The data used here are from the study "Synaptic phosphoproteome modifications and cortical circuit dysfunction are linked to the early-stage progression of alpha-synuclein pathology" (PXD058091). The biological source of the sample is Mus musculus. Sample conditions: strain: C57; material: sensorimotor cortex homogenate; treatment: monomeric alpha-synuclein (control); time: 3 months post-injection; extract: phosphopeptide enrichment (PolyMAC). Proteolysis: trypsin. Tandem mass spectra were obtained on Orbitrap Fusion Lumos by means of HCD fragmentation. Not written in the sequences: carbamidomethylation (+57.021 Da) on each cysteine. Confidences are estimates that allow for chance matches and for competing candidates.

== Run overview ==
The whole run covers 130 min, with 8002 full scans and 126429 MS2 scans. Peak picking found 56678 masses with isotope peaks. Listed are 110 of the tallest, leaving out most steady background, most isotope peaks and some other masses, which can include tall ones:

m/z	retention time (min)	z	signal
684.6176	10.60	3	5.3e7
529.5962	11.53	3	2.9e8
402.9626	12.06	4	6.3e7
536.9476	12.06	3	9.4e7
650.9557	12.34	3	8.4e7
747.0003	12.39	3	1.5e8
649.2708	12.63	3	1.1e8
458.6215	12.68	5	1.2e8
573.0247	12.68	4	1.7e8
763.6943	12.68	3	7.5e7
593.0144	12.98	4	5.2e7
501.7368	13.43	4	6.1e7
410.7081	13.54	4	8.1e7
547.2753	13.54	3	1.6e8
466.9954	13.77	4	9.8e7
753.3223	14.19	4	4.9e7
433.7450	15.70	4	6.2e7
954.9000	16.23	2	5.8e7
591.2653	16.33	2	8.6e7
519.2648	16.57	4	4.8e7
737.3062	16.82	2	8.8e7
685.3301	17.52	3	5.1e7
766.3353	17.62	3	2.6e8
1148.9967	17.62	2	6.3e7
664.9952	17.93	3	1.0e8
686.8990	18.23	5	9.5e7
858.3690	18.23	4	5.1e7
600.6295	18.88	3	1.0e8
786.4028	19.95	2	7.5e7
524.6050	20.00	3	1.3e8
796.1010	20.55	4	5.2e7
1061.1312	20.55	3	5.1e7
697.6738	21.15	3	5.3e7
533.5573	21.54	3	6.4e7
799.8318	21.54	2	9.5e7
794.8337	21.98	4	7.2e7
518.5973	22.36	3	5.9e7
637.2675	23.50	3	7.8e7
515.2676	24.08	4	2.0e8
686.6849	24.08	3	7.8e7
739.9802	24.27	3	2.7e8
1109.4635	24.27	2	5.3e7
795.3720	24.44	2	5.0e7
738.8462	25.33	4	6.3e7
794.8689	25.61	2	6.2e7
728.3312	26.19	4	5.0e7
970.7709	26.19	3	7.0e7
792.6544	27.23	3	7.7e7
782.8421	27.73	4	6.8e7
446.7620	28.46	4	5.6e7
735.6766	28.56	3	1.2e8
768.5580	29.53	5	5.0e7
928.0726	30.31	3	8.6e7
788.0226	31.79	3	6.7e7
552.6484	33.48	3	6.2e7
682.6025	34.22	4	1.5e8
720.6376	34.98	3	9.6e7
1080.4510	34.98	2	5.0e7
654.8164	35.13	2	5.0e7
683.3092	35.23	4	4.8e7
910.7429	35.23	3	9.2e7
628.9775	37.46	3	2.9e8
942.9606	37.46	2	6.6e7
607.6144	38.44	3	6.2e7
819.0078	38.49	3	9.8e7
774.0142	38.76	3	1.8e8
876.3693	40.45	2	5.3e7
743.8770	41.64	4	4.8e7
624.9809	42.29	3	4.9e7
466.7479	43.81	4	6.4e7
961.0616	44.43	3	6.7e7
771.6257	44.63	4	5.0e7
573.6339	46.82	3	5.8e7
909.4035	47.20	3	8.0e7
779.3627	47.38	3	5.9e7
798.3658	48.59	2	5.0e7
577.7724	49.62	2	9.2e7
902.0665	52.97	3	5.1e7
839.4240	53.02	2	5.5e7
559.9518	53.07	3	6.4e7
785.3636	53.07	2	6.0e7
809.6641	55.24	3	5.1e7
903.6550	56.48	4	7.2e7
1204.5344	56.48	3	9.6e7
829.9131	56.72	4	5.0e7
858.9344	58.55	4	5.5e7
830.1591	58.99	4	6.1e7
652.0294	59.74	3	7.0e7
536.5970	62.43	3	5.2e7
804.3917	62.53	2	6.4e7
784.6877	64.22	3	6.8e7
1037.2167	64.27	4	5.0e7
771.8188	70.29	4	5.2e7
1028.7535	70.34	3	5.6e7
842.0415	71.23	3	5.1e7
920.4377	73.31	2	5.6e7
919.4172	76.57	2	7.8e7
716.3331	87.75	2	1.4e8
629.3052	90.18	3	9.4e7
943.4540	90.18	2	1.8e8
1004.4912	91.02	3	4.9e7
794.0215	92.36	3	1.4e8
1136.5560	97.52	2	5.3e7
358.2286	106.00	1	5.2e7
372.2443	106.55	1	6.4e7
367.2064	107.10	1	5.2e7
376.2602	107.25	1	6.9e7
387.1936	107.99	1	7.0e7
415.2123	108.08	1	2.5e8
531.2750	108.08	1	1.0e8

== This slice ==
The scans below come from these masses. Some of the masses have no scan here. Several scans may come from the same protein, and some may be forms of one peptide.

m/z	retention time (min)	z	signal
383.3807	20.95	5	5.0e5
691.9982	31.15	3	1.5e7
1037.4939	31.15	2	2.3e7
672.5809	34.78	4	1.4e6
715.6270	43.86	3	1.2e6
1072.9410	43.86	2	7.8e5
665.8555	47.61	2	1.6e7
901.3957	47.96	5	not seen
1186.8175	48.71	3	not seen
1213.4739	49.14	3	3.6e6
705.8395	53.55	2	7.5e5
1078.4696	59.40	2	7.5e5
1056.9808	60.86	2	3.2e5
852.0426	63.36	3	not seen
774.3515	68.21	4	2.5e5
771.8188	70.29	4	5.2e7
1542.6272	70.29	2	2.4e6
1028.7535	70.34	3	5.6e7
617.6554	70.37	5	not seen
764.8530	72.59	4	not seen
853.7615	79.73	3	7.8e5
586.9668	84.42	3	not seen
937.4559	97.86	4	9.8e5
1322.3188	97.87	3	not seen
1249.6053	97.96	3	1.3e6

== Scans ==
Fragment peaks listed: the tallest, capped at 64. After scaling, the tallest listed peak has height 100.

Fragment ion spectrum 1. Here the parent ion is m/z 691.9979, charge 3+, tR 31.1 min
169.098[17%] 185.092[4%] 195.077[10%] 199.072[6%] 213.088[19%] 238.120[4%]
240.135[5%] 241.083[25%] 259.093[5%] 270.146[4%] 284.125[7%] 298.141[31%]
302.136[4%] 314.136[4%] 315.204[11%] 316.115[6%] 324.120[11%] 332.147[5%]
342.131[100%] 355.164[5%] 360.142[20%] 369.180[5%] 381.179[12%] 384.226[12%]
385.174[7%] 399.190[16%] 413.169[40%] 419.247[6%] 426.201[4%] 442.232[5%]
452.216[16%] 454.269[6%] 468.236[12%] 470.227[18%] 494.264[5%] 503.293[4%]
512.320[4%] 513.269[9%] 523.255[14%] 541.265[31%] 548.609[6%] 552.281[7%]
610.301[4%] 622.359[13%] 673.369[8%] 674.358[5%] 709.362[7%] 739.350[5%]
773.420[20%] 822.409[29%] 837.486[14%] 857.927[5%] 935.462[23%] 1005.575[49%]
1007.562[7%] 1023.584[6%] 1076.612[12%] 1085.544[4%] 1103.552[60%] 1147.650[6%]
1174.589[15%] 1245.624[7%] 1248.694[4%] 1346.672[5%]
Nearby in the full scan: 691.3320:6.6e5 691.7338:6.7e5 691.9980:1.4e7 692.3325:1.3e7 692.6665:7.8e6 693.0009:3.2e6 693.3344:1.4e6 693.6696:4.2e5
Putative peptide: [Acetyl]-SETAPAETAAPAPVEKS[Phospho]PAK 99%
Source protein: Histone H1.5 (H1-5, P43276)
Peaks accounted for:
315.20	y3
610.30	y5
935.46	y8
468.24	y8++
1103.55	y10
552.28	y10++
1174.59	y11
1245.62	y12
1346.67	y13
822.41	y16++
857.93	y17++
259.09	b2
360.14	b3
384.23	y4-H3PO4
512.32	y5-H3PO4
837.49	y8-H3PO4
419.25	y8-H3PO4++
1005.58	y10-H3PO4
1085.54	y10-H2O
503.29	y10-H3PO4++
1076.61	y11-H3PO4
1147.65	y12-H3PO4
1248.69	y13-H3PO4
773.42	y16-H3PO4++
241.08	b2-H2O
342.13	b3-H2O
413.17	b4-H2O
332.15	a3
169.10	int AP
240.14	int APA
270.15	int TAP
284.13	int ETA-H2O
298.14	int PAE
302.14	int ETA
369.18	int APAE
399.19	int ETAP
454.27	int PVEK
470.23	int PAETA
494.26	int PAPVE
541.27	int PAETAA
622.36	int PAPVEK

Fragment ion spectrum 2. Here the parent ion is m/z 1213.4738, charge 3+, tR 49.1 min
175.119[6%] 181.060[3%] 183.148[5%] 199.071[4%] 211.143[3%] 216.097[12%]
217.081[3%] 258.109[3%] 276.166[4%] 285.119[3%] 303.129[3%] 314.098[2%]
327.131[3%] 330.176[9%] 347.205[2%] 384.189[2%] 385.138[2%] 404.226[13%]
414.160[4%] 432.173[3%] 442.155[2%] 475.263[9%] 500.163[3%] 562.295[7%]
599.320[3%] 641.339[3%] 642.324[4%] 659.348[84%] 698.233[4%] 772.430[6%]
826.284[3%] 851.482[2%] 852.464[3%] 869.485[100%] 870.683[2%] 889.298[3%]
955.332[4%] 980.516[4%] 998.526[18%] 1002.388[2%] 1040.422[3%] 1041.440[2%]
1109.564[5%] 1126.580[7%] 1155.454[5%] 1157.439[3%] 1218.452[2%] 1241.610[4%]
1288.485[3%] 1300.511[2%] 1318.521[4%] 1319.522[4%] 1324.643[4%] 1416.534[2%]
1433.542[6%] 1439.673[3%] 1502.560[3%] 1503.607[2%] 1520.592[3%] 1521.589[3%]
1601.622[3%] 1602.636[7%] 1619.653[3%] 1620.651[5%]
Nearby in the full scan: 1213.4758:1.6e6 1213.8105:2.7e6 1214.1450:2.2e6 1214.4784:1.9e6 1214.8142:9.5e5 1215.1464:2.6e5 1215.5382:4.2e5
Putative peptide: SQSELDDQHDYDSVAS[Phospho]DEDT[Phospho]DQEPLPSAGATR 80%; else SQSELDDQHDYDS[Phospho]VASDEDT[Phospho]DQEPLPSAGATR 15%
Same sequence; the site is what is uncertain.
Source protein: ARF GTPase-activating protein GIT1 (Git1, Q68FF6)
Fragments explained for the first candidate:
175.12	y1
276.17	y2
347.21	y3
404.23	y4
475.26	y5
562.30	y6
659.35	y7
330.18	y7++
772.43	y8
869.49	y9
998.53	y10
1126.58	y11
1241.61	y12
216.10	b2
303.13	b3
432.17	b4
1040.42	b9
1155.45	b10
1318.52	b11
1433.54	b12
1520.59	b13
1619.65	b14
641.34	y7-H2O
642.32	y7-NH3
851.48	y9-H2O
852.46	y9-NH3
980.52	y10-H2O
1109.56	y11-NH3
1324.64	y13-H3PO4
1439.67	y14-H3PO4
1319.52	y24-H3PO4++
199.07	b2-NH3
285.12	b3-H2O
414.16	b4-H2O
1300.51	b11-H2O
1416.53	b12-NH3
1502.56	b13-H2O
1601.62	b14-H2O
1602.64	b14-NH3
1002.39	b18-H3PO4++
183.15	int PL-CO
211.14	int PL
217.08	int SE
258.11	int QE
384.19	int PSAGA
1521.59	b13 iso1
1620.65	b14 iso1

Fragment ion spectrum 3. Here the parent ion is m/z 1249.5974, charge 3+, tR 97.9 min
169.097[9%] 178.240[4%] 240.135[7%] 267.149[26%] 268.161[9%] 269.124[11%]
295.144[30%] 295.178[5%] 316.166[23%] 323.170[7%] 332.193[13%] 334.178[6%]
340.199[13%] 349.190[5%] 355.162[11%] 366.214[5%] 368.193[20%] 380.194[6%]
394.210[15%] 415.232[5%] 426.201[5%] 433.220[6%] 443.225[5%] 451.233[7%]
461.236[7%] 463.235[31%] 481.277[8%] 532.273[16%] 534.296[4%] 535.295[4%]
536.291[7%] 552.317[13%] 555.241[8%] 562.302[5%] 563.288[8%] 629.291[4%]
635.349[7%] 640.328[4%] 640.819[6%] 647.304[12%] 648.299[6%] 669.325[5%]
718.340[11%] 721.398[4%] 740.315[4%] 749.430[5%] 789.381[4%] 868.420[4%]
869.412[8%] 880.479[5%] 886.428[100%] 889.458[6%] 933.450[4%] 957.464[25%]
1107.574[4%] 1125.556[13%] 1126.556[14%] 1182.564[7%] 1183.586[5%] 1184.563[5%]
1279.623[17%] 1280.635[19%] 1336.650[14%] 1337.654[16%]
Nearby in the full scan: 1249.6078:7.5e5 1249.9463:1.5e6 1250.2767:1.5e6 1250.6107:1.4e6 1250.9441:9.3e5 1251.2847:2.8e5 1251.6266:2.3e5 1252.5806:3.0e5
Putative peptide: FFVSVPGNVLATLNGSVLDS[Phospho]PSEGPGPAAPAADAEGQK 55%; else FFVSVPGNVLAT[Phospho]LNGSVLDSPSEGPGPAAPAADAEGQK 15%; else FFVS[Phospho]VPGNVLATLNGSVLDSPSEGPGPAAPAADAEGQK 10%; else FFVSVPGNVLATLNGS[Phospho]VLDSPSEGPGPAAPAADAEGQK 5%
Same sequence; the site is what is uncertain.
Source protein: C-Jun-amino-terminal kinase-interacting protein 3 (Mapk8ip3, Q9ESN9)
Fragments explained for the first candidate:
332.19	y3
461.24	y4
532.27	y5
647.30	y6
718.34	y7
789.38	y8
886.43	y9
957.46	y10
1125.56	y12
563.29	y12++
1182.56	y13
1279.62	y14
640.33	y14++
1336.65	y15
295.14	b2
394.21	b3
443.23	y4-H2O
629.29	y6-H2O
868.42	y9-H2O
869.41	y9-NH3
463.24	b4-H2O
562.30	b5-H2O
267.15	a2
366.21	a3
169.10	int PA
240.14	int PAA
269.12	int PGN
316.17	int FVS-H2O
323.17	int PGPA
334.18	int FVS
355.16	int PAAD
368.19	int VPGN
426.20	int PAADA
481.28	int PGNVL
552.32	int PGNVLA
555.24	int PAADAE
1126.56	y12 iso1
1280.64	y14 iso1
1337.65	y15 iso1

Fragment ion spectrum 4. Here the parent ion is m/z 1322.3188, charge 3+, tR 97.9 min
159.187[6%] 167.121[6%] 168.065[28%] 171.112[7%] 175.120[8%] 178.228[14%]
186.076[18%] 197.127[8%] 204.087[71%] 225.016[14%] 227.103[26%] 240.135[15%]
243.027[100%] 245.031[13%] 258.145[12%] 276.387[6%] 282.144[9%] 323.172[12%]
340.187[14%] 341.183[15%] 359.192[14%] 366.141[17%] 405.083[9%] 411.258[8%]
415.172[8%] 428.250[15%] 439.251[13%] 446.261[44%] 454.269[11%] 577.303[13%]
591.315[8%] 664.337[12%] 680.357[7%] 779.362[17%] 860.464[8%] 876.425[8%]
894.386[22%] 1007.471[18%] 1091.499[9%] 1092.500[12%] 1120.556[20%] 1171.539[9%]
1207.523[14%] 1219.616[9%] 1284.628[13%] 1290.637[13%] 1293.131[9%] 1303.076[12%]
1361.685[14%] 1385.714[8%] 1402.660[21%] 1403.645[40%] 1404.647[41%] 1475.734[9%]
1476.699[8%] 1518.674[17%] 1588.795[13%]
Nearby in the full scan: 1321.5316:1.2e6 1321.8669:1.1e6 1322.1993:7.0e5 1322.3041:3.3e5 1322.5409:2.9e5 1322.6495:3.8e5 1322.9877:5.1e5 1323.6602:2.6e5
Putative peptide: LGSLTPEIVSTPSS[Phospho]PEEEDKSILNAAVLIDDSMPTTK 50%; else LGSLTPEIVSTPSSPEEEDKS[Phospho]ILNAAVLIDDSMPTTK 15%; else LGSLTPEIVST[Phospho]PSSPEEEDKSILNAAVLIDDSMPTTK 5%; else LGSLT[Phospho]PEIVSTPSSPEEEDKSILNAAVLIDDSMPTTK 5%
Same sequence; the site is what is uncertain.
Source protein: UBX domain-containing protein 2B (Ubxn2b, Q0KL01), if the peptide is right
Fragments explained for the first candidate:
446.26	y4
577.30	y5
664.34	y6
779.36	y7
894.39	y8
1007.47	y9
1120.56	y10
1219.62	y11
1290.64	y12
1361.69	y13
1475.73	y14
1588.80	y15
171.11	b2
258.15	b3
428.25	y4-H2O
1293.13	y24-H3PO4++
240.14	b3-H2O
454.27	b5-H2O
680.36	b7-H2O
340.19	int PEI
359.19	int GSLT
439.25	int PEIV

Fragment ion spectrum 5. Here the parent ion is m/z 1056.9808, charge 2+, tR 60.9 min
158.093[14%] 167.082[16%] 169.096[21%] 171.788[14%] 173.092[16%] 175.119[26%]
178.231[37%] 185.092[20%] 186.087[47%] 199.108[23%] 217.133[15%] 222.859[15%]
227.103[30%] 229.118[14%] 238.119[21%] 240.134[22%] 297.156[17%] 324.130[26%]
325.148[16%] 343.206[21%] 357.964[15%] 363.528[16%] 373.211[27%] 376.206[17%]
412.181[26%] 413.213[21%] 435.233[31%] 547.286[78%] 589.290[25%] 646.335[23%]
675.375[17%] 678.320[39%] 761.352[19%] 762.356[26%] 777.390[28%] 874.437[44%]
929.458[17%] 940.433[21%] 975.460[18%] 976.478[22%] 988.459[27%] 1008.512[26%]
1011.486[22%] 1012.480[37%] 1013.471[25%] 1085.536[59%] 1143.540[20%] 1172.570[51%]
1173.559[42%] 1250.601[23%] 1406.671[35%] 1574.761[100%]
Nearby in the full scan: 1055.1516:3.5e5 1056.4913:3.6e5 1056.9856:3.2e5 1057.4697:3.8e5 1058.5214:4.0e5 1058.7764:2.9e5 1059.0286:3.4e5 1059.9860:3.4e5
Putative peptide: NASS[Phospho]VPASFSPNPVMPSTSR 65%; else NAS[Phospho]SVPASFSPNPVMPSTSR 35%
Same sequence; the site is what is uncertain.
Source protein: Serine/threonine-protein phosphatase 4 regulatory subunit 4 (Ppp4r4, Q8C0Y0)
Fragments explained for the first candidate:
175.12	y1
547.29	y5
678.32	y6
777.39	y7
874.44	y8
1085.54	y10
1172.57	y11
1406.67	y13
1574.76	y15
186.09	b2
158.09	a2

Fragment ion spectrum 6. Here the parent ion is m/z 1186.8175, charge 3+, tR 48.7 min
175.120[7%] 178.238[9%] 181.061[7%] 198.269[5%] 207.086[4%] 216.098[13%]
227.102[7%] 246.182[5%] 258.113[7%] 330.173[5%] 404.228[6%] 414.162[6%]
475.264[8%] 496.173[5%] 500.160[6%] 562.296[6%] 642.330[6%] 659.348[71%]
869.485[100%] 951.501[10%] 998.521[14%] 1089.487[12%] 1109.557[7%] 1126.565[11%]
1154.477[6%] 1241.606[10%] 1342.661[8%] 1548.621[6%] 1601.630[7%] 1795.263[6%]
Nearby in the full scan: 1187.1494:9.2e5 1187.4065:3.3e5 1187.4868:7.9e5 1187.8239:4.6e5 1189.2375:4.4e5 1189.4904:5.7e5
Putative peptide: SQSELDDQHDYDS[Phospho]VASDEDTDQEPLPSAGATR 30%; else SQS[Phospho]ELDDQHDYDSVASDEDTDQEPLPSAGATR 25%; else SQSELDDQHDYDSVAS[Phospho]DEDTDQEPLPSAGATR 25%
Same sequence; the site is what is uncertain.
Source protein: ARF GTPase-activating protein GIT1 (Git1, Q68FF6)
Fragments explained for the first candidate:
175.12	y1
404.23	y4
475.26	y5
562.30	y6
659.35	y7
330.17	y7++
869.49	y9
998.52	y10
1126.57	y11
1241.61	y12
1342.66	y13
216.10	b2
642.33	y7-NH3
1109.56	y11-NH3
414.16	b4-H2O
1601.63	b14-H3PO4
227.10	int EP

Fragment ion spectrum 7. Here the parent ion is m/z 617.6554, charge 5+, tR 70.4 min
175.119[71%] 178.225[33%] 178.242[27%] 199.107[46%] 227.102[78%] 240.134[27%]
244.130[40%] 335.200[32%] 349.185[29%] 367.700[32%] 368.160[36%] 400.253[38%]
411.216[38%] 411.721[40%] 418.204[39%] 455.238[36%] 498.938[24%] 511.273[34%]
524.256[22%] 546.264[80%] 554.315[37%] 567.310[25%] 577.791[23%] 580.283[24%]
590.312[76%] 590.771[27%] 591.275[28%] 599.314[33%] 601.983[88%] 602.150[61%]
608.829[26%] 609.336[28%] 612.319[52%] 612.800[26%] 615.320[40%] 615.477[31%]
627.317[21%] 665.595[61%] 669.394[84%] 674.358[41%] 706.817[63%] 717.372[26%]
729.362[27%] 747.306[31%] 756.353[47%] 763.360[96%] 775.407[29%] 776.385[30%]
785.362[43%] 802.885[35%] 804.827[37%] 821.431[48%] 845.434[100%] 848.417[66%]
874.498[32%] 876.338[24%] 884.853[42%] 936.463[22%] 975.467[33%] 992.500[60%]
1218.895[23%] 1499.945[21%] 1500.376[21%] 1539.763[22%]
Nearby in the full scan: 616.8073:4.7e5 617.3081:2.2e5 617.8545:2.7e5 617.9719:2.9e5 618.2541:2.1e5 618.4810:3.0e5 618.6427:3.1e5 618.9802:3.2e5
Putative peptide: FGIHVYQFPECDS[Phospho]DEDEDFKQQDR 99%
Source protein: Septin-5 (Septin5, Q9Z2Q6)
Peaks accounted for:
175.12	y1
418.20	y3
546.26	y4
674.36	y5
821.43	y6
411.22	y6++
936.46	y7
590.77	y9++
455.24	b4
554.32	b5
717.37	b6
845.43	b7
992.50	b8
524.26	y8-H2O++
747.31	y12-H3PO4++
804.83	y13-H3PO4++
884.85	y14-H3PO4++
975.47	b8-NH3
411.72	y6++ iso1
591.28	y9++ iso1

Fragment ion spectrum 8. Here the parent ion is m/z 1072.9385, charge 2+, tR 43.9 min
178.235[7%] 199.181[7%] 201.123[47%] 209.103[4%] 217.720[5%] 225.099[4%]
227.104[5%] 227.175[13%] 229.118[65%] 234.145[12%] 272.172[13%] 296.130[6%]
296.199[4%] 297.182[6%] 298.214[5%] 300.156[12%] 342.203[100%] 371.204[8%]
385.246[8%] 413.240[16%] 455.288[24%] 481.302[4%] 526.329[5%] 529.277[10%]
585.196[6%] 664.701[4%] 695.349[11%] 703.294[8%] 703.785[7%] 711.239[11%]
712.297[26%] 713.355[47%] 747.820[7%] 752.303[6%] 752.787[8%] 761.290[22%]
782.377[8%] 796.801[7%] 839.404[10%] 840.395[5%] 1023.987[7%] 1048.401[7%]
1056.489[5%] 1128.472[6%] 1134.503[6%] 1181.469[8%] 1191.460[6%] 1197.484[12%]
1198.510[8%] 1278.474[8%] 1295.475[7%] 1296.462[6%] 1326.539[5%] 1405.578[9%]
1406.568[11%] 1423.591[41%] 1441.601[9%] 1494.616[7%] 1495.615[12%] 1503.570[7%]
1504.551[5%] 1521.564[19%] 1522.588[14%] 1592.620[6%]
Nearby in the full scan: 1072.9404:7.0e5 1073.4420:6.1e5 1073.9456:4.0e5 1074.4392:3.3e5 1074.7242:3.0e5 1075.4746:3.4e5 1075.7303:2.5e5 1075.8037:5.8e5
Putative peptide: DIILAPES[Phospho]CEGS[Phospho]PSSAHSK 99%
Source protein: Lethal(2) giant larvae protein homolog 1 (Llgl1, Q80Y17)
Peaks accounted for:
234.15	y2
371.20	y3
529.28	y5
713.36	y7
229.12	b2
342.20	b3
455.29	b4
526.33	b5
695.35	y7-H2O
782.38	y8-H3PO4
839.40	y9-H3PO4
1048.40	y10-H2O
1128.47	y11-H3PO4
1295.48	y12-H3PO4
1521.56	y14-H3PO4
761.29	y14-H3PO4++
1592.62	y15-H3PO4
796.80	y15-H3PO4++
201.12	a2
199.18	int II-CO
209.10	int AH
225.10	int HS
227.10	int PE
227.18	int II
298.21	int ILA

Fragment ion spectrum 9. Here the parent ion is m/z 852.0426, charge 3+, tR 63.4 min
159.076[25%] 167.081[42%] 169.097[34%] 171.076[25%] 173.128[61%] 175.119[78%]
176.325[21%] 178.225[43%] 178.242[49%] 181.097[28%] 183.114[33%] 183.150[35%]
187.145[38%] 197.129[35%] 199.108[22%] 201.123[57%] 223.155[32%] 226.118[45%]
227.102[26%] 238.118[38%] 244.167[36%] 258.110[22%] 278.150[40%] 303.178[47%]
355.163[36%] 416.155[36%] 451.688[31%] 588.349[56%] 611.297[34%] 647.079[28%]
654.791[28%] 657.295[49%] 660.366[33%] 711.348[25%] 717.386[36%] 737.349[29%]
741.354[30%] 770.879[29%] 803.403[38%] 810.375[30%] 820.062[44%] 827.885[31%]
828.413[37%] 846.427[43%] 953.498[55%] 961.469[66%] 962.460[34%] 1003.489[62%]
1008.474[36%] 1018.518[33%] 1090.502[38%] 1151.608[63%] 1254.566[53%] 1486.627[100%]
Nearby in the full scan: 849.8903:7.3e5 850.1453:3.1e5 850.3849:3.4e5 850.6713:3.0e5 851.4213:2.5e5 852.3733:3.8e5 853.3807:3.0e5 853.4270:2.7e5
Putative peptide: VTLQDYHLPDS[Phospho]DEDEETAIQR 85%
Source protein: Abscission/NoCut checkpoint regulator (Zfyve19, Q9DAZ9)
Peaks accounted for:
175.12	y1
303.18	y2
588.35	y5
717.39	y6
846.43	y7
961.47	y8
1090.50	y9
201.12	b2
828.41	y7-H2O
1486.63	y13-H3PO4
183.11	b2-H2O
173.13	a2
416.16	int DYH

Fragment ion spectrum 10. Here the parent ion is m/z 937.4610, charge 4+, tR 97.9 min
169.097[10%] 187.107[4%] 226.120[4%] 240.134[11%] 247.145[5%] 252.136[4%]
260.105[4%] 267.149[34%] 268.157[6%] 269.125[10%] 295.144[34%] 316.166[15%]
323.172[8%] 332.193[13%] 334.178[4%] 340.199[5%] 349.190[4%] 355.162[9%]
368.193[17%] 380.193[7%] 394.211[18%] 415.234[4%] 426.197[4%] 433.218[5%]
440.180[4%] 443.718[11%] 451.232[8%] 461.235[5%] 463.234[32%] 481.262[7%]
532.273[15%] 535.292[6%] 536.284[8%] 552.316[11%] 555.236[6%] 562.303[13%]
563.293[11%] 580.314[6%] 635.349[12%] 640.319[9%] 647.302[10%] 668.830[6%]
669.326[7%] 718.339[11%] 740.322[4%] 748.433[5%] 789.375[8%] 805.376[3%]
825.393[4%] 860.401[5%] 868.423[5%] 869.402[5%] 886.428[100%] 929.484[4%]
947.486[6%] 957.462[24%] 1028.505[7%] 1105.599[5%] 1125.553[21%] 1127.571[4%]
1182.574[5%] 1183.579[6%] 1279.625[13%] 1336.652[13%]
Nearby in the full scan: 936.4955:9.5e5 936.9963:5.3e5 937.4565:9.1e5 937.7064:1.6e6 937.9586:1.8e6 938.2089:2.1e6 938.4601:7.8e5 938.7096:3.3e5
Putative peptide: FFVSVPGNVLATLNGSVLDS[Phospho]PSEGPGPAAPAADAEGQK 50%; else FFVSVPGNVLATLNGS[Phospho]VLDSPSEGPGPAAPAADAEGQK 20%; else FFVSVPGNVLAT[Phospho]LNGSVLDSPSEGPGPAAPAADAEGQK 15%
Same sequence; the site is what is uncertain.
Source protein: C-Jun-amino-terminal kinase-interacting protein 3 (Mapk8ip3, Q9ESN9)
Fragments explained for the first candidate:
332.19	y3
461.24	y4
532.27	y5
647.30	y6
718.34	y7
789.38	y8
886.43	y9
443.72	y9++
957.46	y10
1028.51	y11
1125.55	y12
1182.57	y13
1279.63	y14
640.32	y14++
1336.65	y15
668.83	y15++
825.39	y18++
295.14	b2
394.21	b3
580.31	b5
868.42	y9-H2O
869.40	y9-NH3
463.23	b4-H2O
562.30	b5-H2O
929.48	b9-H2O
267.15	a2
552.32	a5
169.10	int PA
187.11	int VS
226.12	int GPA
240.13	int PAA
247.15	int FV
252.14	int PGP
269.13	int PGN
316.17	int FVS-H2O
323.17	int PGPA
334.18	int FVS
355.16	int PAAD
368.19	int VPGN
426.20	int PAADA
669.33	y15++ iso1
1183.58	y13 iso1

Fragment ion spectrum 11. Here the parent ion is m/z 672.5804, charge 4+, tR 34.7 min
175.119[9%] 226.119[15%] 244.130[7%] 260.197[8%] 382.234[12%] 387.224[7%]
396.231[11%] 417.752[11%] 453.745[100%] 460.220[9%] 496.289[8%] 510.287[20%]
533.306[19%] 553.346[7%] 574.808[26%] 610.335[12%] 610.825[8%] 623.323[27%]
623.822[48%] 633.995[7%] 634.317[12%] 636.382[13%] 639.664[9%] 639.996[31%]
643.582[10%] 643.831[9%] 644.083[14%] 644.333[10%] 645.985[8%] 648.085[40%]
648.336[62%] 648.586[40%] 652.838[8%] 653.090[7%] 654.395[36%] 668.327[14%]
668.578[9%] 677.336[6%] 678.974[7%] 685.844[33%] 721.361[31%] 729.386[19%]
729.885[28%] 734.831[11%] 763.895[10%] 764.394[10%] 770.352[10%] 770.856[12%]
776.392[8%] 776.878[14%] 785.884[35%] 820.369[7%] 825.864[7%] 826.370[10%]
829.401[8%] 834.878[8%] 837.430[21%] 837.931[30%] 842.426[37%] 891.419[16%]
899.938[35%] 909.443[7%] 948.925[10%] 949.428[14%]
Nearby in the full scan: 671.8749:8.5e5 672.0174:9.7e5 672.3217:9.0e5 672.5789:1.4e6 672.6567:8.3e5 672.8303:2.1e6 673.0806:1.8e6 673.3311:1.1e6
Putative peptide: RPVVTTHDLEAPSRANS[Phospho]QDSLASR 60%; else RPVVTTHDLEAPS[Phospho]RANSQDSLASR 30%
Same sequence; the site is what is uncertain.
Source protein: Microtubule-associated protein 1S (Map1s, Q8C052)
Fragments explained for the first candidate:
175.12	y1
533.31	y5
648.34	y6
776.39	y7
734.83	y13++
770.35	y14++
834.88	y15++
891.42	y16++
948.93	y17++
553.35	b5
654.40	b6
396.23	b7++
453.75	b8++
510.29	b9++
574.81	b10++
610.34	b11++
685.84	y13-H3PO4++
721.36	y14-H3PO4++
785.88	y15-H3PO4++
825.86	y15-H2O++
826.37	y15-NH3++
842.43	y16-H3PO4++
899.94	y17-H3PO4++
636.38	b6-H2O
387.22	b7-H2O++
648.09	parent-H3PO4++++
668.33	parent-NH3++++
668.58	parent-NH3++++ iso1
770.86	y14++ iso1
949.43	y17++ iso1

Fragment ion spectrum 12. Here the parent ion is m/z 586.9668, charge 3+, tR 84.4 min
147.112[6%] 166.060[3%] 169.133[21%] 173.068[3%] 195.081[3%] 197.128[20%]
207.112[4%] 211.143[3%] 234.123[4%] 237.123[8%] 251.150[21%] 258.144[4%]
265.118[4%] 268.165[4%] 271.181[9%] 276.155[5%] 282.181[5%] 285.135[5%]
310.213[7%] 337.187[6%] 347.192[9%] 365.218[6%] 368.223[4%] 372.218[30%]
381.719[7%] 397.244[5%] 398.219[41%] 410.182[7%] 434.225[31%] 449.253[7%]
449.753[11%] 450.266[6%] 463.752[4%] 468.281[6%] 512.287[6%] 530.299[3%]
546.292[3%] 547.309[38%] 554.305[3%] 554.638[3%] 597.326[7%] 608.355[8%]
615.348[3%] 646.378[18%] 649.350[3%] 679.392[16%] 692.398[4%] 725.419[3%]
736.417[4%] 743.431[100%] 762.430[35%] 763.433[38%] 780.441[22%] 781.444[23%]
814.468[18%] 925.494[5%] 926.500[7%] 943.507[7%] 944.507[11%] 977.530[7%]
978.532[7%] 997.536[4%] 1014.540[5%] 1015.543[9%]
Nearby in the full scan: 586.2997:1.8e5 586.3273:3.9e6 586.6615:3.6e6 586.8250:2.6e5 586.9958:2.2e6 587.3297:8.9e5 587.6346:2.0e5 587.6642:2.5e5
Putative peptide: no peptide assigned
Several fragments fit a peptide of similar m/z: IHFPLATYAPVISAEK (3+), giving y1 147.11, b2 251.15, y2 276.16, y3 347.19, b3 398.22, y4 434.23, y5 547.31, b5 608.36, y6 646.38, b6 679.39, y7 743.43, b7 780.44, y8 814.47, b8 943.51, y9 977.53, b9 1014.54

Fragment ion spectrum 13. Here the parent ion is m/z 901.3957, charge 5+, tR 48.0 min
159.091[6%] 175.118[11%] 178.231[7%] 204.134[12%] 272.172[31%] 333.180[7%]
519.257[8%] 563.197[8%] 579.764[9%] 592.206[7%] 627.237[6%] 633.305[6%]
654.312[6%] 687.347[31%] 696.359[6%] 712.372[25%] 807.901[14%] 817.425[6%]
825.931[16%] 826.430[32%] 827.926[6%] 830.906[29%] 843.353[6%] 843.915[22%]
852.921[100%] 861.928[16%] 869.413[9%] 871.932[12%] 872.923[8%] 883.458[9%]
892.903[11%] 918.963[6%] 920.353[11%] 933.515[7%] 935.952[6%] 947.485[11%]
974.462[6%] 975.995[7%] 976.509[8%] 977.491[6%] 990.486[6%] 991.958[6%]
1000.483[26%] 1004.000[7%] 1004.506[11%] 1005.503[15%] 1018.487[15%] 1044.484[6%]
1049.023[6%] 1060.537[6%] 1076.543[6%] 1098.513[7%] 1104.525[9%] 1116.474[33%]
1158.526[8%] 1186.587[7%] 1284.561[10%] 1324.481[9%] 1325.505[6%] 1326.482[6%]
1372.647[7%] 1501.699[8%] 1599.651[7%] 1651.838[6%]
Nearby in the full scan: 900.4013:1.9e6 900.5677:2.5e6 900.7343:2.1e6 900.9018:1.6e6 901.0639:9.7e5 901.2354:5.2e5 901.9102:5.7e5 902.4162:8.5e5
Putative peptide: KGPGSHDAVQPRPSAEQQEPVS[Phospho]PVVS[Phospho]PQQS[Phospho]PPTS[Phospho]PHTWR 80%; else KGPGSHDAVQPRPSAEQQEPVS[Phospho]PVVS[Phospho]PQQS[Phospho]PPT[Phospho]SPHTWR 10%
Same sequence; the site is what is uncertain.
Source protein: RalBP1-associated Eps domain-containing protein 1 (Reps1, O54916)
Fragments explained for the first candidate:
175.12	y1
696.36	y5
1158.53	y9
579.76	y9++
1325.51	y10
977.49	b10
807.90	b16++
871.93	b17++
935.95	b18++
1000.48	b19++
1049.02	b20++
1060.54	y9-H3PO4
991.96	b19-NH3++
159.09	Imm-W

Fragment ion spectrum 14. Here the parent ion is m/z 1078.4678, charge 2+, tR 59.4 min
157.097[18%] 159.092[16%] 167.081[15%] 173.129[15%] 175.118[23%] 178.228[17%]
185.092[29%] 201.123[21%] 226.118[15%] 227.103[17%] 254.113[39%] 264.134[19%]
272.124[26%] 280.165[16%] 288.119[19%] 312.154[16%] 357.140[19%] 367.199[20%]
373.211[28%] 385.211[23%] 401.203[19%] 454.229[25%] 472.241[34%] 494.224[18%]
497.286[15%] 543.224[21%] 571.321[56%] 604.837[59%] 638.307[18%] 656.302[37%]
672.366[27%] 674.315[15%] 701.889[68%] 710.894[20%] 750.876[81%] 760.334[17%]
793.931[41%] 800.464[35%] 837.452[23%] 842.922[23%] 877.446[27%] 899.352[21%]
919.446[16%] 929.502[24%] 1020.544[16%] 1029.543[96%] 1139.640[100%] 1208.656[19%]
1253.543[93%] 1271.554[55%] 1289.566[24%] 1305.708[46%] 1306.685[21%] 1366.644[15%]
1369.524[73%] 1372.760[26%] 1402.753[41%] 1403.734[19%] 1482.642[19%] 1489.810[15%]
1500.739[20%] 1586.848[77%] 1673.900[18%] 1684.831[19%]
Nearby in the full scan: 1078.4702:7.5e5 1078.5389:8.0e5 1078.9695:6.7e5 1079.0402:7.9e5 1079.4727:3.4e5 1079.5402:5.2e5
Putative peptide: ISEASWLPEEHYS[Phospho]SSPEK 45%; else ISEASWLPEEHYSSS[Phospho]PEK 25%; else ISEASWLPEEHYSS[Phospho]SPEK 20%
Same sequence; the site is what is uncertain.
Source protein: DmX-like protein 1 (Dmxl1, Q6PNC0)
Fragments explained for the first candidate:
373.21	y3
1369.52	y11
1482.64	y12
201.12	b2
401.20	b4
674.32	b6
1271.55	y11-H3PO4
312.15	b3-H2O
656.30	b6-H2O
173.13	a2
159.09	Imm-W

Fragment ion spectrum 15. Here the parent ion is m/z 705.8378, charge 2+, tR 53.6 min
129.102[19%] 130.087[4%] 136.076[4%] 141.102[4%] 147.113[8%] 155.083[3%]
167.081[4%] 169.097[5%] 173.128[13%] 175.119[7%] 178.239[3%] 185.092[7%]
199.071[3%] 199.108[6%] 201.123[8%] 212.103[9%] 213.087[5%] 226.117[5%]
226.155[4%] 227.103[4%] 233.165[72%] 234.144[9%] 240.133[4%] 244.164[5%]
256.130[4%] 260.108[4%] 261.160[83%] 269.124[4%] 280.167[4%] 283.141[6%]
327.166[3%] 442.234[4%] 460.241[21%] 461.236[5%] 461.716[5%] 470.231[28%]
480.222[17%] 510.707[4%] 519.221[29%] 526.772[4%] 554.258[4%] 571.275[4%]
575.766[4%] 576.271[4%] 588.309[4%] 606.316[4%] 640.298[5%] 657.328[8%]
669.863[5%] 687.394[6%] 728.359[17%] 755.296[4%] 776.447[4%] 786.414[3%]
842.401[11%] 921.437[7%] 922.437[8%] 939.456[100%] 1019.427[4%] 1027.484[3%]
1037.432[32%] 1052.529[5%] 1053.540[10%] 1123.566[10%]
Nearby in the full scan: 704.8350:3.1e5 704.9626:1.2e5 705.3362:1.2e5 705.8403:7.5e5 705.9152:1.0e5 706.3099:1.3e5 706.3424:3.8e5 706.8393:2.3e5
Putative peptide: FLIPNAS[Phospho]QPESK 99%
Source protein: 14-3-3 protein zeta/delta (Ywhaz, P63101)
Peaks accounted for:
147.11	y1
234.14	y2
460.24	y4
588.31	y5
755.30	y6
1037.43	y9
519.22	y9++
575.77	y10++
261.16	b2
129.10	y1-H2O
130.09	y1-NH3
442.23	y4-H2O
571.28	y5-NH3
657.33	y6-H3PO4
728.36	y7-H3PO4
842.40	y8-H3PO4
939.46	y9-H3PO4
1019.43	y9-H2O
470.23	y9-H3PO4++
510.71	y9-NH3++
1052.53	y10-H3PO4
526.77	y10-H3PO4++
233.17	a2
199.11	int PE-CO
212.10	int PN
226.12	int QP
227.10	int PE
283.14	int PNA
576.27	y10++ iso1

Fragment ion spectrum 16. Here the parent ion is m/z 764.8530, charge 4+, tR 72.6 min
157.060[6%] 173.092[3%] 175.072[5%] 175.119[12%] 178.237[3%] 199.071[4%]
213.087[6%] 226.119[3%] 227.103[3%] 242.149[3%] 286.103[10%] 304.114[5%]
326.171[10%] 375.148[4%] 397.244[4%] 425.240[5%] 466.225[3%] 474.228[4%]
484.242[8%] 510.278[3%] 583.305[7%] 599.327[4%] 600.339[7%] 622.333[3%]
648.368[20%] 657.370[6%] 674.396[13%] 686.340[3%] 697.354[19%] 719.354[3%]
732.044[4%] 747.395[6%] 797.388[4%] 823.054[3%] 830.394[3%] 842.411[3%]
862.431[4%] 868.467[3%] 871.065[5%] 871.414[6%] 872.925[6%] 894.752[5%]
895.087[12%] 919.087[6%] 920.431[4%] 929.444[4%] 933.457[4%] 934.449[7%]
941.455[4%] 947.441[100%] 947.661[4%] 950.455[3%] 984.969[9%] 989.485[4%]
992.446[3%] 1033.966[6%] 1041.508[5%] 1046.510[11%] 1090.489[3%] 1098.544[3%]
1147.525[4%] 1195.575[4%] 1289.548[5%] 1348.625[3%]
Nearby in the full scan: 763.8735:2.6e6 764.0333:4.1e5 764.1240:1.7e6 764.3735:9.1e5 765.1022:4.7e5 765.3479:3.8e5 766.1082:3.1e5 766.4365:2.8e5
Putative peptide: SSEAAGSSSLISHCSSDPADRLS[Phospho]PFLAAR 90%
Source protein: TBC1 domain family member 24 (Tbc1d24, Q3UUG6)
Peaks accounted for:
175.12	y1
674.40	y6
697.35	y12++
1033.97	y18++
1090.49	y19++
823.05	y22+++
871.07	y24+++
894.75	y25+++
175.07	b2
304.11	b3
375.15	b4
657.37	y6-NH3
648.37	y12-H3PO4++
872.93	y16-H3PO4++
941.46	y17-H3PO4++
984.97	y18-H3PO4++
1041.51	y19-H3PO4++
157.06	b2-H2O
286.10	b3-H2O
895.09	y25+++ iso1
Apparently also in the isolation window: ASPDLVPMGEWTAR (2+), giving b5 484.24, b6 583.31, y8 947.44, y9 1046.51

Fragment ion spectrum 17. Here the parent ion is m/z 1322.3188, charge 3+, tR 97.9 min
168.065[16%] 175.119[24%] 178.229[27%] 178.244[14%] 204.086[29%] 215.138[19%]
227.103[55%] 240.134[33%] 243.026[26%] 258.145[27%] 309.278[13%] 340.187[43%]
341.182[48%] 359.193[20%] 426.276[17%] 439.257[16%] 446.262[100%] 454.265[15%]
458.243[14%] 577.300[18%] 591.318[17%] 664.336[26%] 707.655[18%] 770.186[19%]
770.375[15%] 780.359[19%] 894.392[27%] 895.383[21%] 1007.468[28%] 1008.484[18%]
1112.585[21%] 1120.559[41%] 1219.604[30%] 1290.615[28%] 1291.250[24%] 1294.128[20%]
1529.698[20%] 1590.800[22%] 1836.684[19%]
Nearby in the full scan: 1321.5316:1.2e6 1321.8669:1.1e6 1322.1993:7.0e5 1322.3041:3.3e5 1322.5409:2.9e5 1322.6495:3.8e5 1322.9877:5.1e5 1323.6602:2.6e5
Putative peptide: LGSLTPEIVSTPSS[Phospho]PEEEDKSILNAAVLIDDSMPTTK 25%; else LGSLTPEIVST[Phospho]PSSPEEEDKSILNAAVLIDDSMPTTK 10%; else LGSLTPEIVSTPSSPEEEDKS[Phospho]ILNAAVLIDDSMPTTK 5%; else LGSLTPEIVSTPS[Phospho]SPEEEDKSILNAAVLIDDSMPTTK 5%
Same sequence; the site is what is uncertain.
Source protein: UBX domain-containing protein 2B (Ubxn2b, Q0KL01), if the peptide is right
Fragments explained for the first candidate:
446.26	y4
577.30	y5
664.34	y6
894.39	y8
1007.47	y9
1120.56	y10
1219.60	y11
258.15	b3
240.13	b3-H2O
454.27	b5-H2O
1294.13	b24-NH3++
340.19	int PEI
359.19	int GSLT
439.26	int PEIV

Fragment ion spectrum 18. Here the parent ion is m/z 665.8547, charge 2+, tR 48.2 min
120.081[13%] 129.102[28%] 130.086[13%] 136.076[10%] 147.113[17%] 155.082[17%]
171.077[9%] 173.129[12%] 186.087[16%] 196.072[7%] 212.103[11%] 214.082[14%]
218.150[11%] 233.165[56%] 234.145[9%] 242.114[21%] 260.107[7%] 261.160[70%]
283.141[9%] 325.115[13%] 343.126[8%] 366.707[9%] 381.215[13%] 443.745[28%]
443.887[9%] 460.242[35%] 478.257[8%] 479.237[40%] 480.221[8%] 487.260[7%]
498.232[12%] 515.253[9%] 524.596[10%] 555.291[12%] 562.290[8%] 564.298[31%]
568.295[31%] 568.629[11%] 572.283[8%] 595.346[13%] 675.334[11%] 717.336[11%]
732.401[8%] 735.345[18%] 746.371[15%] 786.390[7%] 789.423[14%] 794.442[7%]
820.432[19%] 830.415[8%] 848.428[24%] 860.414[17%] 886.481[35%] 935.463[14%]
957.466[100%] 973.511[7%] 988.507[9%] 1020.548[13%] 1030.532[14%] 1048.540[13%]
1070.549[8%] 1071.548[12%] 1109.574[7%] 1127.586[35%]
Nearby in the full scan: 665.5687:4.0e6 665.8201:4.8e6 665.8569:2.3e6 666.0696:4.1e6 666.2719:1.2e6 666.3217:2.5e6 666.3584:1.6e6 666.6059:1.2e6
Relative to scan 15, the neutral mass is about 79.97 Da lighter. Recurring here: that scan's b2, y1, y2 and y4. Moved by the same mass, divided by the ion's charge: scan 15's y6 to 675.33, y9 to 957.47, y9++ to 479.24.
Putative peptide: FLIPNASQPESK 99%
Source protein: 14-3-3 protein zeta/delta (Ywhaz, P63101)
Peaks accounted for:
147.11	y1
234.15	y2
460.24	y4
675.33	y6
746.37	y7
860.41	y8
957.47	y9
479.24	y9++
1070.55	y10
261.16	b2
129.10	y1-H2O
130.09	y1-NH3
233.17	a2
283.14	int PNA
498.23	int PNASQ
120.08	Imm-F

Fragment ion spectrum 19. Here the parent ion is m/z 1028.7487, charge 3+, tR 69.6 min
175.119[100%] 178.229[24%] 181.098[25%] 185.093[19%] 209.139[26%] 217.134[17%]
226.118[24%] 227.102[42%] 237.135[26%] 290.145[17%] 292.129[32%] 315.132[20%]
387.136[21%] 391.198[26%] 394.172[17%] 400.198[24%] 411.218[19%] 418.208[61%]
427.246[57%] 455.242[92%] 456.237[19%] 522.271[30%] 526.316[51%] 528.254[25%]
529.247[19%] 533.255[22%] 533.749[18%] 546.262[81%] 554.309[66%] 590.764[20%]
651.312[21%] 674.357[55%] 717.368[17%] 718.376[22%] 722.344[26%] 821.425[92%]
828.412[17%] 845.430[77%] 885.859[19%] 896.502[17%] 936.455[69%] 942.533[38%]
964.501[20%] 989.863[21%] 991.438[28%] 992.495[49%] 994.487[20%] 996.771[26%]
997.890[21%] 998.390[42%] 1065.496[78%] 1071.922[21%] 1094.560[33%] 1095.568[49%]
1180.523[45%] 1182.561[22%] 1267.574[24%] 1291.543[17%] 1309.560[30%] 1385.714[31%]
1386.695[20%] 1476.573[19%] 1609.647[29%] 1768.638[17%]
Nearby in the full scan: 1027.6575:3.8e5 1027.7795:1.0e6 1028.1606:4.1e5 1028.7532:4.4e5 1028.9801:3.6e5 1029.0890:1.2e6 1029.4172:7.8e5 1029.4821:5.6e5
The same neutral mass as scan 7, in a different charge state. The peaks in common include scan 7's y1, y3, y4, y5, y6, y6++, y7 and y9++.
Putative peptide: FGIHVYQFPECDS[Phospho]DEDEDFKQQDR 99%
Source protein: Septin-5 (Septin5, Q9Z2Q6)
Peaks accounted for:
175.12	y1
290.15	y2
418.21	y3
546.26	y4
674.36	y5
821.43	y6
411.22	y6++
936.46	y7
1065.50	y8
533.26	y8++
1180.52	y9
590.76	y9++
1309.56	y10
455.24	b4
554.31	b5
717.37	b6
845.43	b7
992.50	b8
400.20	y3-H2O
528.25	y4-H2O
1291.54	y10-H2O
997.89	y16-H3PO4++
828.41	b7-NH3
427.25	a4
526.32	a5
964.50	a8
209.14	int HV-CO
227.10	int PE
237.14	int HV
292.13	int YQ
387.14	int PEC
391.20	int VYQ
998.39	y16-H3PO4++ iso1

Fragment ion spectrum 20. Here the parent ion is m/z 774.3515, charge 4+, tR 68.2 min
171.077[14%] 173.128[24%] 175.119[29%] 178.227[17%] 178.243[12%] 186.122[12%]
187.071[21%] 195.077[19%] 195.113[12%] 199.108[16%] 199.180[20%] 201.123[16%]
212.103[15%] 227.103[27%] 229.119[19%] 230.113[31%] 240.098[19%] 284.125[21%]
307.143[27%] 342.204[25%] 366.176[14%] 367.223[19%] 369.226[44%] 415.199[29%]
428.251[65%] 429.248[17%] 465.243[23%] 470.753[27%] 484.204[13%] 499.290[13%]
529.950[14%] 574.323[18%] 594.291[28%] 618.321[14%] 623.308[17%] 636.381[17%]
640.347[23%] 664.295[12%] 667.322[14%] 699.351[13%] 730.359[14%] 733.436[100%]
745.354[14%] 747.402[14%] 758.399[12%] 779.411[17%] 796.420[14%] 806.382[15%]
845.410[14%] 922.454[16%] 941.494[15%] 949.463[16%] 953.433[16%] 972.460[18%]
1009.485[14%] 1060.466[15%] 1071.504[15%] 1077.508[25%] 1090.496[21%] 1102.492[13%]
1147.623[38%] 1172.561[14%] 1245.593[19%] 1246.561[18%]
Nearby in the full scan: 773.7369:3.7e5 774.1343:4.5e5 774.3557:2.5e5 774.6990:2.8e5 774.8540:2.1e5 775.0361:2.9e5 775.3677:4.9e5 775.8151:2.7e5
Putative peptide: LIDLEDSADVGEQPGEVGYSGS[Phospho]PAEAPPSK 80%; else LIDLEDSADVGEQPGEVGYS[Phospho]GSPAEAPPSK 5%
Same sequence; the site is what is uncertain.
Source protein: RalBP1-associated Eps domain-containing protein 1 (Reps1, O54916)
Fragments explained for the first candidate:
428.25	y4
499.29	y5
796.42	y8
664.30	y13++
342.20	b3
699.35	b6
972.46	b9
1071.50	b10
922.45	y10-H3PO4
1009.49	y11-H3PO4
1172.56	y12-H3PO4
806.38	y17-H3PO4++
199.18	a2

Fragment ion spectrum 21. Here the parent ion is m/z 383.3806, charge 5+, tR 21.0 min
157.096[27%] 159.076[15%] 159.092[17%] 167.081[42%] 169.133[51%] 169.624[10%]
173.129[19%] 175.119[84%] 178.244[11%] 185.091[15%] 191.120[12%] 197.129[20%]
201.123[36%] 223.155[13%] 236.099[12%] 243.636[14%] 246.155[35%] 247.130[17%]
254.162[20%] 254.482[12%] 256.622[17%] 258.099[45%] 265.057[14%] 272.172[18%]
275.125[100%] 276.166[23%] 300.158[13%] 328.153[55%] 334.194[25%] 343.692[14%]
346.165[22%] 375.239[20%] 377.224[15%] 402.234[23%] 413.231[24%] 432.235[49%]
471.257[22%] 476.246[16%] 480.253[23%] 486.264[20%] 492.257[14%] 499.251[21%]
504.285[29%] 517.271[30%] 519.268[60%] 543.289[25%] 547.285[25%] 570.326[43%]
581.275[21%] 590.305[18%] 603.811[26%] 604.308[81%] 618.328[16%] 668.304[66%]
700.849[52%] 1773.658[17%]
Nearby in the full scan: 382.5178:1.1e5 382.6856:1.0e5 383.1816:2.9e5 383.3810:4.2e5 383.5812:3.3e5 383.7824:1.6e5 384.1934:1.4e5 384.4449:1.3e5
Putative peptide: HHAPS[Phospho]PPRPEHASWAR 99%
Source protein: FHF complex subunit HOOK-interacting protein 1B (Fhip1b, Q3U2I3)
Peaks accounted for:
175.12	y1
246.16	y2
432.24	y3
519.27	y4
590.31	y5
603.81	y10++
275.13	b2
346.17	b3
328.15	b3-H2O
256.62	b5-H3PO4++
480.25	b9-H3PO4++
247.13	a2
159.09	Imm-W

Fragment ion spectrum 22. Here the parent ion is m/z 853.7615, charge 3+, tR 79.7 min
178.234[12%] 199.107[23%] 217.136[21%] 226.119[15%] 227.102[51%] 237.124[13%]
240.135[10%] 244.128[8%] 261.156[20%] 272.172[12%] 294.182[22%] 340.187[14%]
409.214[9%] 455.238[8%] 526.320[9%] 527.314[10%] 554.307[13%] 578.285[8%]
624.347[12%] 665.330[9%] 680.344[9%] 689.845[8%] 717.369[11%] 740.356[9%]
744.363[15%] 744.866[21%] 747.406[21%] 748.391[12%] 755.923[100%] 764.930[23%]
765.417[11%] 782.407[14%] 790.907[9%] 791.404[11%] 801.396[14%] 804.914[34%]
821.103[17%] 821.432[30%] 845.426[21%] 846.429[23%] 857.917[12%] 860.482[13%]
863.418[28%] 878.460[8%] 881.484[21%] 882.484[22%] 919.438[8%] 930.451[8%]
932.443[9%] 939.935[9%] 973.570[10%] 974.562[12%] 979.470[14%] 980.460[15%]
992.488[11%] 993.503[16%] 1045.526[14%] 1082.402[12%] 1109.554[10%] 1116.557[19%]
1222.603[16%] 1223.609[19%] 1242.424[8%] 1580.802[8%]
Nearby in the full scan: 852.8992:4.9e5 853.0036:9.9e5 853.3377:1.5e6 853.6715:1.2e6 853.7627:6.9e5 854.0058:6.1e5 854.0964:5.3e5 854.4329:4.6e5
Putative peptide: RGLS[Phospho]LDSAVPEDHQLLGSLTQNK at M+1 60%; else RGLSLDS[Phospho]AVPEDHQ[Deamidated]LLGSLTQNK 20%; else RGLSLDS[Phospho]AVPEDHQLLGSLTQNK at M+1 10%
Source protein: Tryptophan 5-hydroxylase 2 (Tph2, Q8CGV2)
Fragments explained for the first candidate:
261.16	y2
747.41	y7
860.48	y8
973.57	y9
801.40	y22+++
979.47	b9
244.13	y2-NH3
237.12	y4-NH3++
624.35	b6-H3PO4
782.41	b8-H3PO4
881.48	b9-H3PO4
1222.60	b12-H3PO4
680.34	b13-H3PO4++
744.36	b14-H3PO4++
744.87	b14-H3PO4++ iso1
882.48	b9-H3PO4 iso1
1223.61	b12-H3PO4 iso1

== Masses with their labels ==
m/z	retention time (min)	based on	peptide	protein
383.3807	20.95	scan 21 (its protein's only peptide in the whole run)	HHAPS[Phospho]PPRPEHASWAR	Fhip1b (rests on one peptide)
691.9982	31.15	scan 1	[Acetyl]-SETAPAETAAPAPVEKS[Phospho]PAK	H1-5
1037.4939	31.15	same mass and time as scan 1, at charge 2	[Acetyl]-SETAPAETAAPAPVEKS[Phospho]PAK	H1-5
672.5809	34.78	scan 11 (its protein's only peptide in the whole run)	RPVVTTHDLEAPSRANS[Phospho]QDSLASR (site uncertain)	Map1s (rests on one peptide)
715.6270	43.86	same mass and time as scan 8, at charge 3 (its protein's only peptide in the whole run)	DIILAPES[Phospho]CEGS[Phospho]PSSAHSK	Llgl1 (rests on one peptide)
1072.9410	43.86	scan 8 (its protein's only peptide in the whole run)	DIILAPES[Phospho]CEGS[Phospho]PSSAHSK	Llgl1 (rests on one peptide)
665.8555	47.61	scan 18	FLIPNASQPESK	Ywhaz
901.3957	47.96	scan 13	KGPGSHDAVQPRPSAEQQEPVS[Phospho]PVVS[Phospho]PQQS[Phospho]PPTS[Phospho]PHTWR (site uncertain)	Reps1
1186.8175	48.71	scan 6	SQSELDDQHDYDS[Phospho]VASDEDTDQEPLPSAGATR (site uncertain)	Git1
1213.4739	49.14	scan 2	SQSELDDQHDYDSVAS[Phospho]DEDT[Phospho]DQEPLPSAGATR (site uncertain)	Git1
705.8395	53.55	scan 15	FLIPNAS[Phospho]QPESK	Ywhaz
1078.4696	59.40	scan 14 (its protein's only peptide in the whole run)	ISEASWLPEEHYS[Phospho]SSPEK (site uncertain)	Dmxl1 (rests on one peptide)
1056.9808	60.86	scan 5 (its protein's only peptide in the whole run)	NASS[Phospho]VPASFSPNPVMPSTSR (site uncertain)	Ppp4r4 (rests on one peptide)
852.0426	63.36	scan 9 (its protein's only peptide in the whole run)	VTLQDYHLPDS[Phospho]DEDEETAIQR	Zfyve19 (rests on one peptide)
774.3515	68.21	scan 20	LIDLEDSADVGEQPGEVGYSGS[Phospho]PAEAPPSK (site uncertain)	Reps1
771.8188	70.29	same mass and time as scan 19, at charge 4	FGIHVYQFPECDS[Phospho]DEDEDFKQQDR	Septin5
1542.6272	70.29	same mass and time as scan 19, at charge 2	FGIHVYQFPECDS[Phospho]DEDEDFKQQDR	Septin5
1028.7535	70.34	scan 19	FGIHVYQFPECDS[Phospho]DEDEDFKQQDR	Septin5
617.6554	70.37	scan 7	FGIHVYQFPECDS[Phospho]DEDEDFKQQDR	Septin5
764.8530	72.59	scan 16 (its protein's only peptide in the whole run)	SSEAAGSSSLISHCSSDPADRLS[Phospho]PFLAAR	Tbc1d24 (rests on one peptide)
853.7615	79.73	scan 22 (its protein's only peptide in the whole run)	RGLS[Phospho]LDSAVPEDHQLLGSLTQNK at M+1 (modification uncertain)	Tph2 (rests on one peptide)
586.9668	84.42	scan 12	no label	-
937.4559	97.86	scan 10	FFVSVPGNVLATLNGSVLDS[Phospho]PSEGPGPAAPAADAEGQK (site uncertain)	Mapk8ip3
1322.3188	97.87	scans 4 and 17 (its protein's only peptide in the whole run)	LGSLTPEIVSTPSS[Phospho]PEEEDKSILNAAVLIDDSMPTTK (uncertain)	Ubxn2b, if the peptide is right (rests on one peptide)
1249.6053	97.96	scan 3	FFVSVPGNVLATLNGSVLDS[Phospho]PSEGPGPAAPAADAEGQK (site uncertain)	Mapk8ip3

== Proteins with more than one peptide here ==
- Scans 13 and 20: 2 peptides of RalBP1-associated Eps domain-containing protein 1 (Reps1, O54916). These scans cover residues 141-179 and 371-400 of its 795 residues.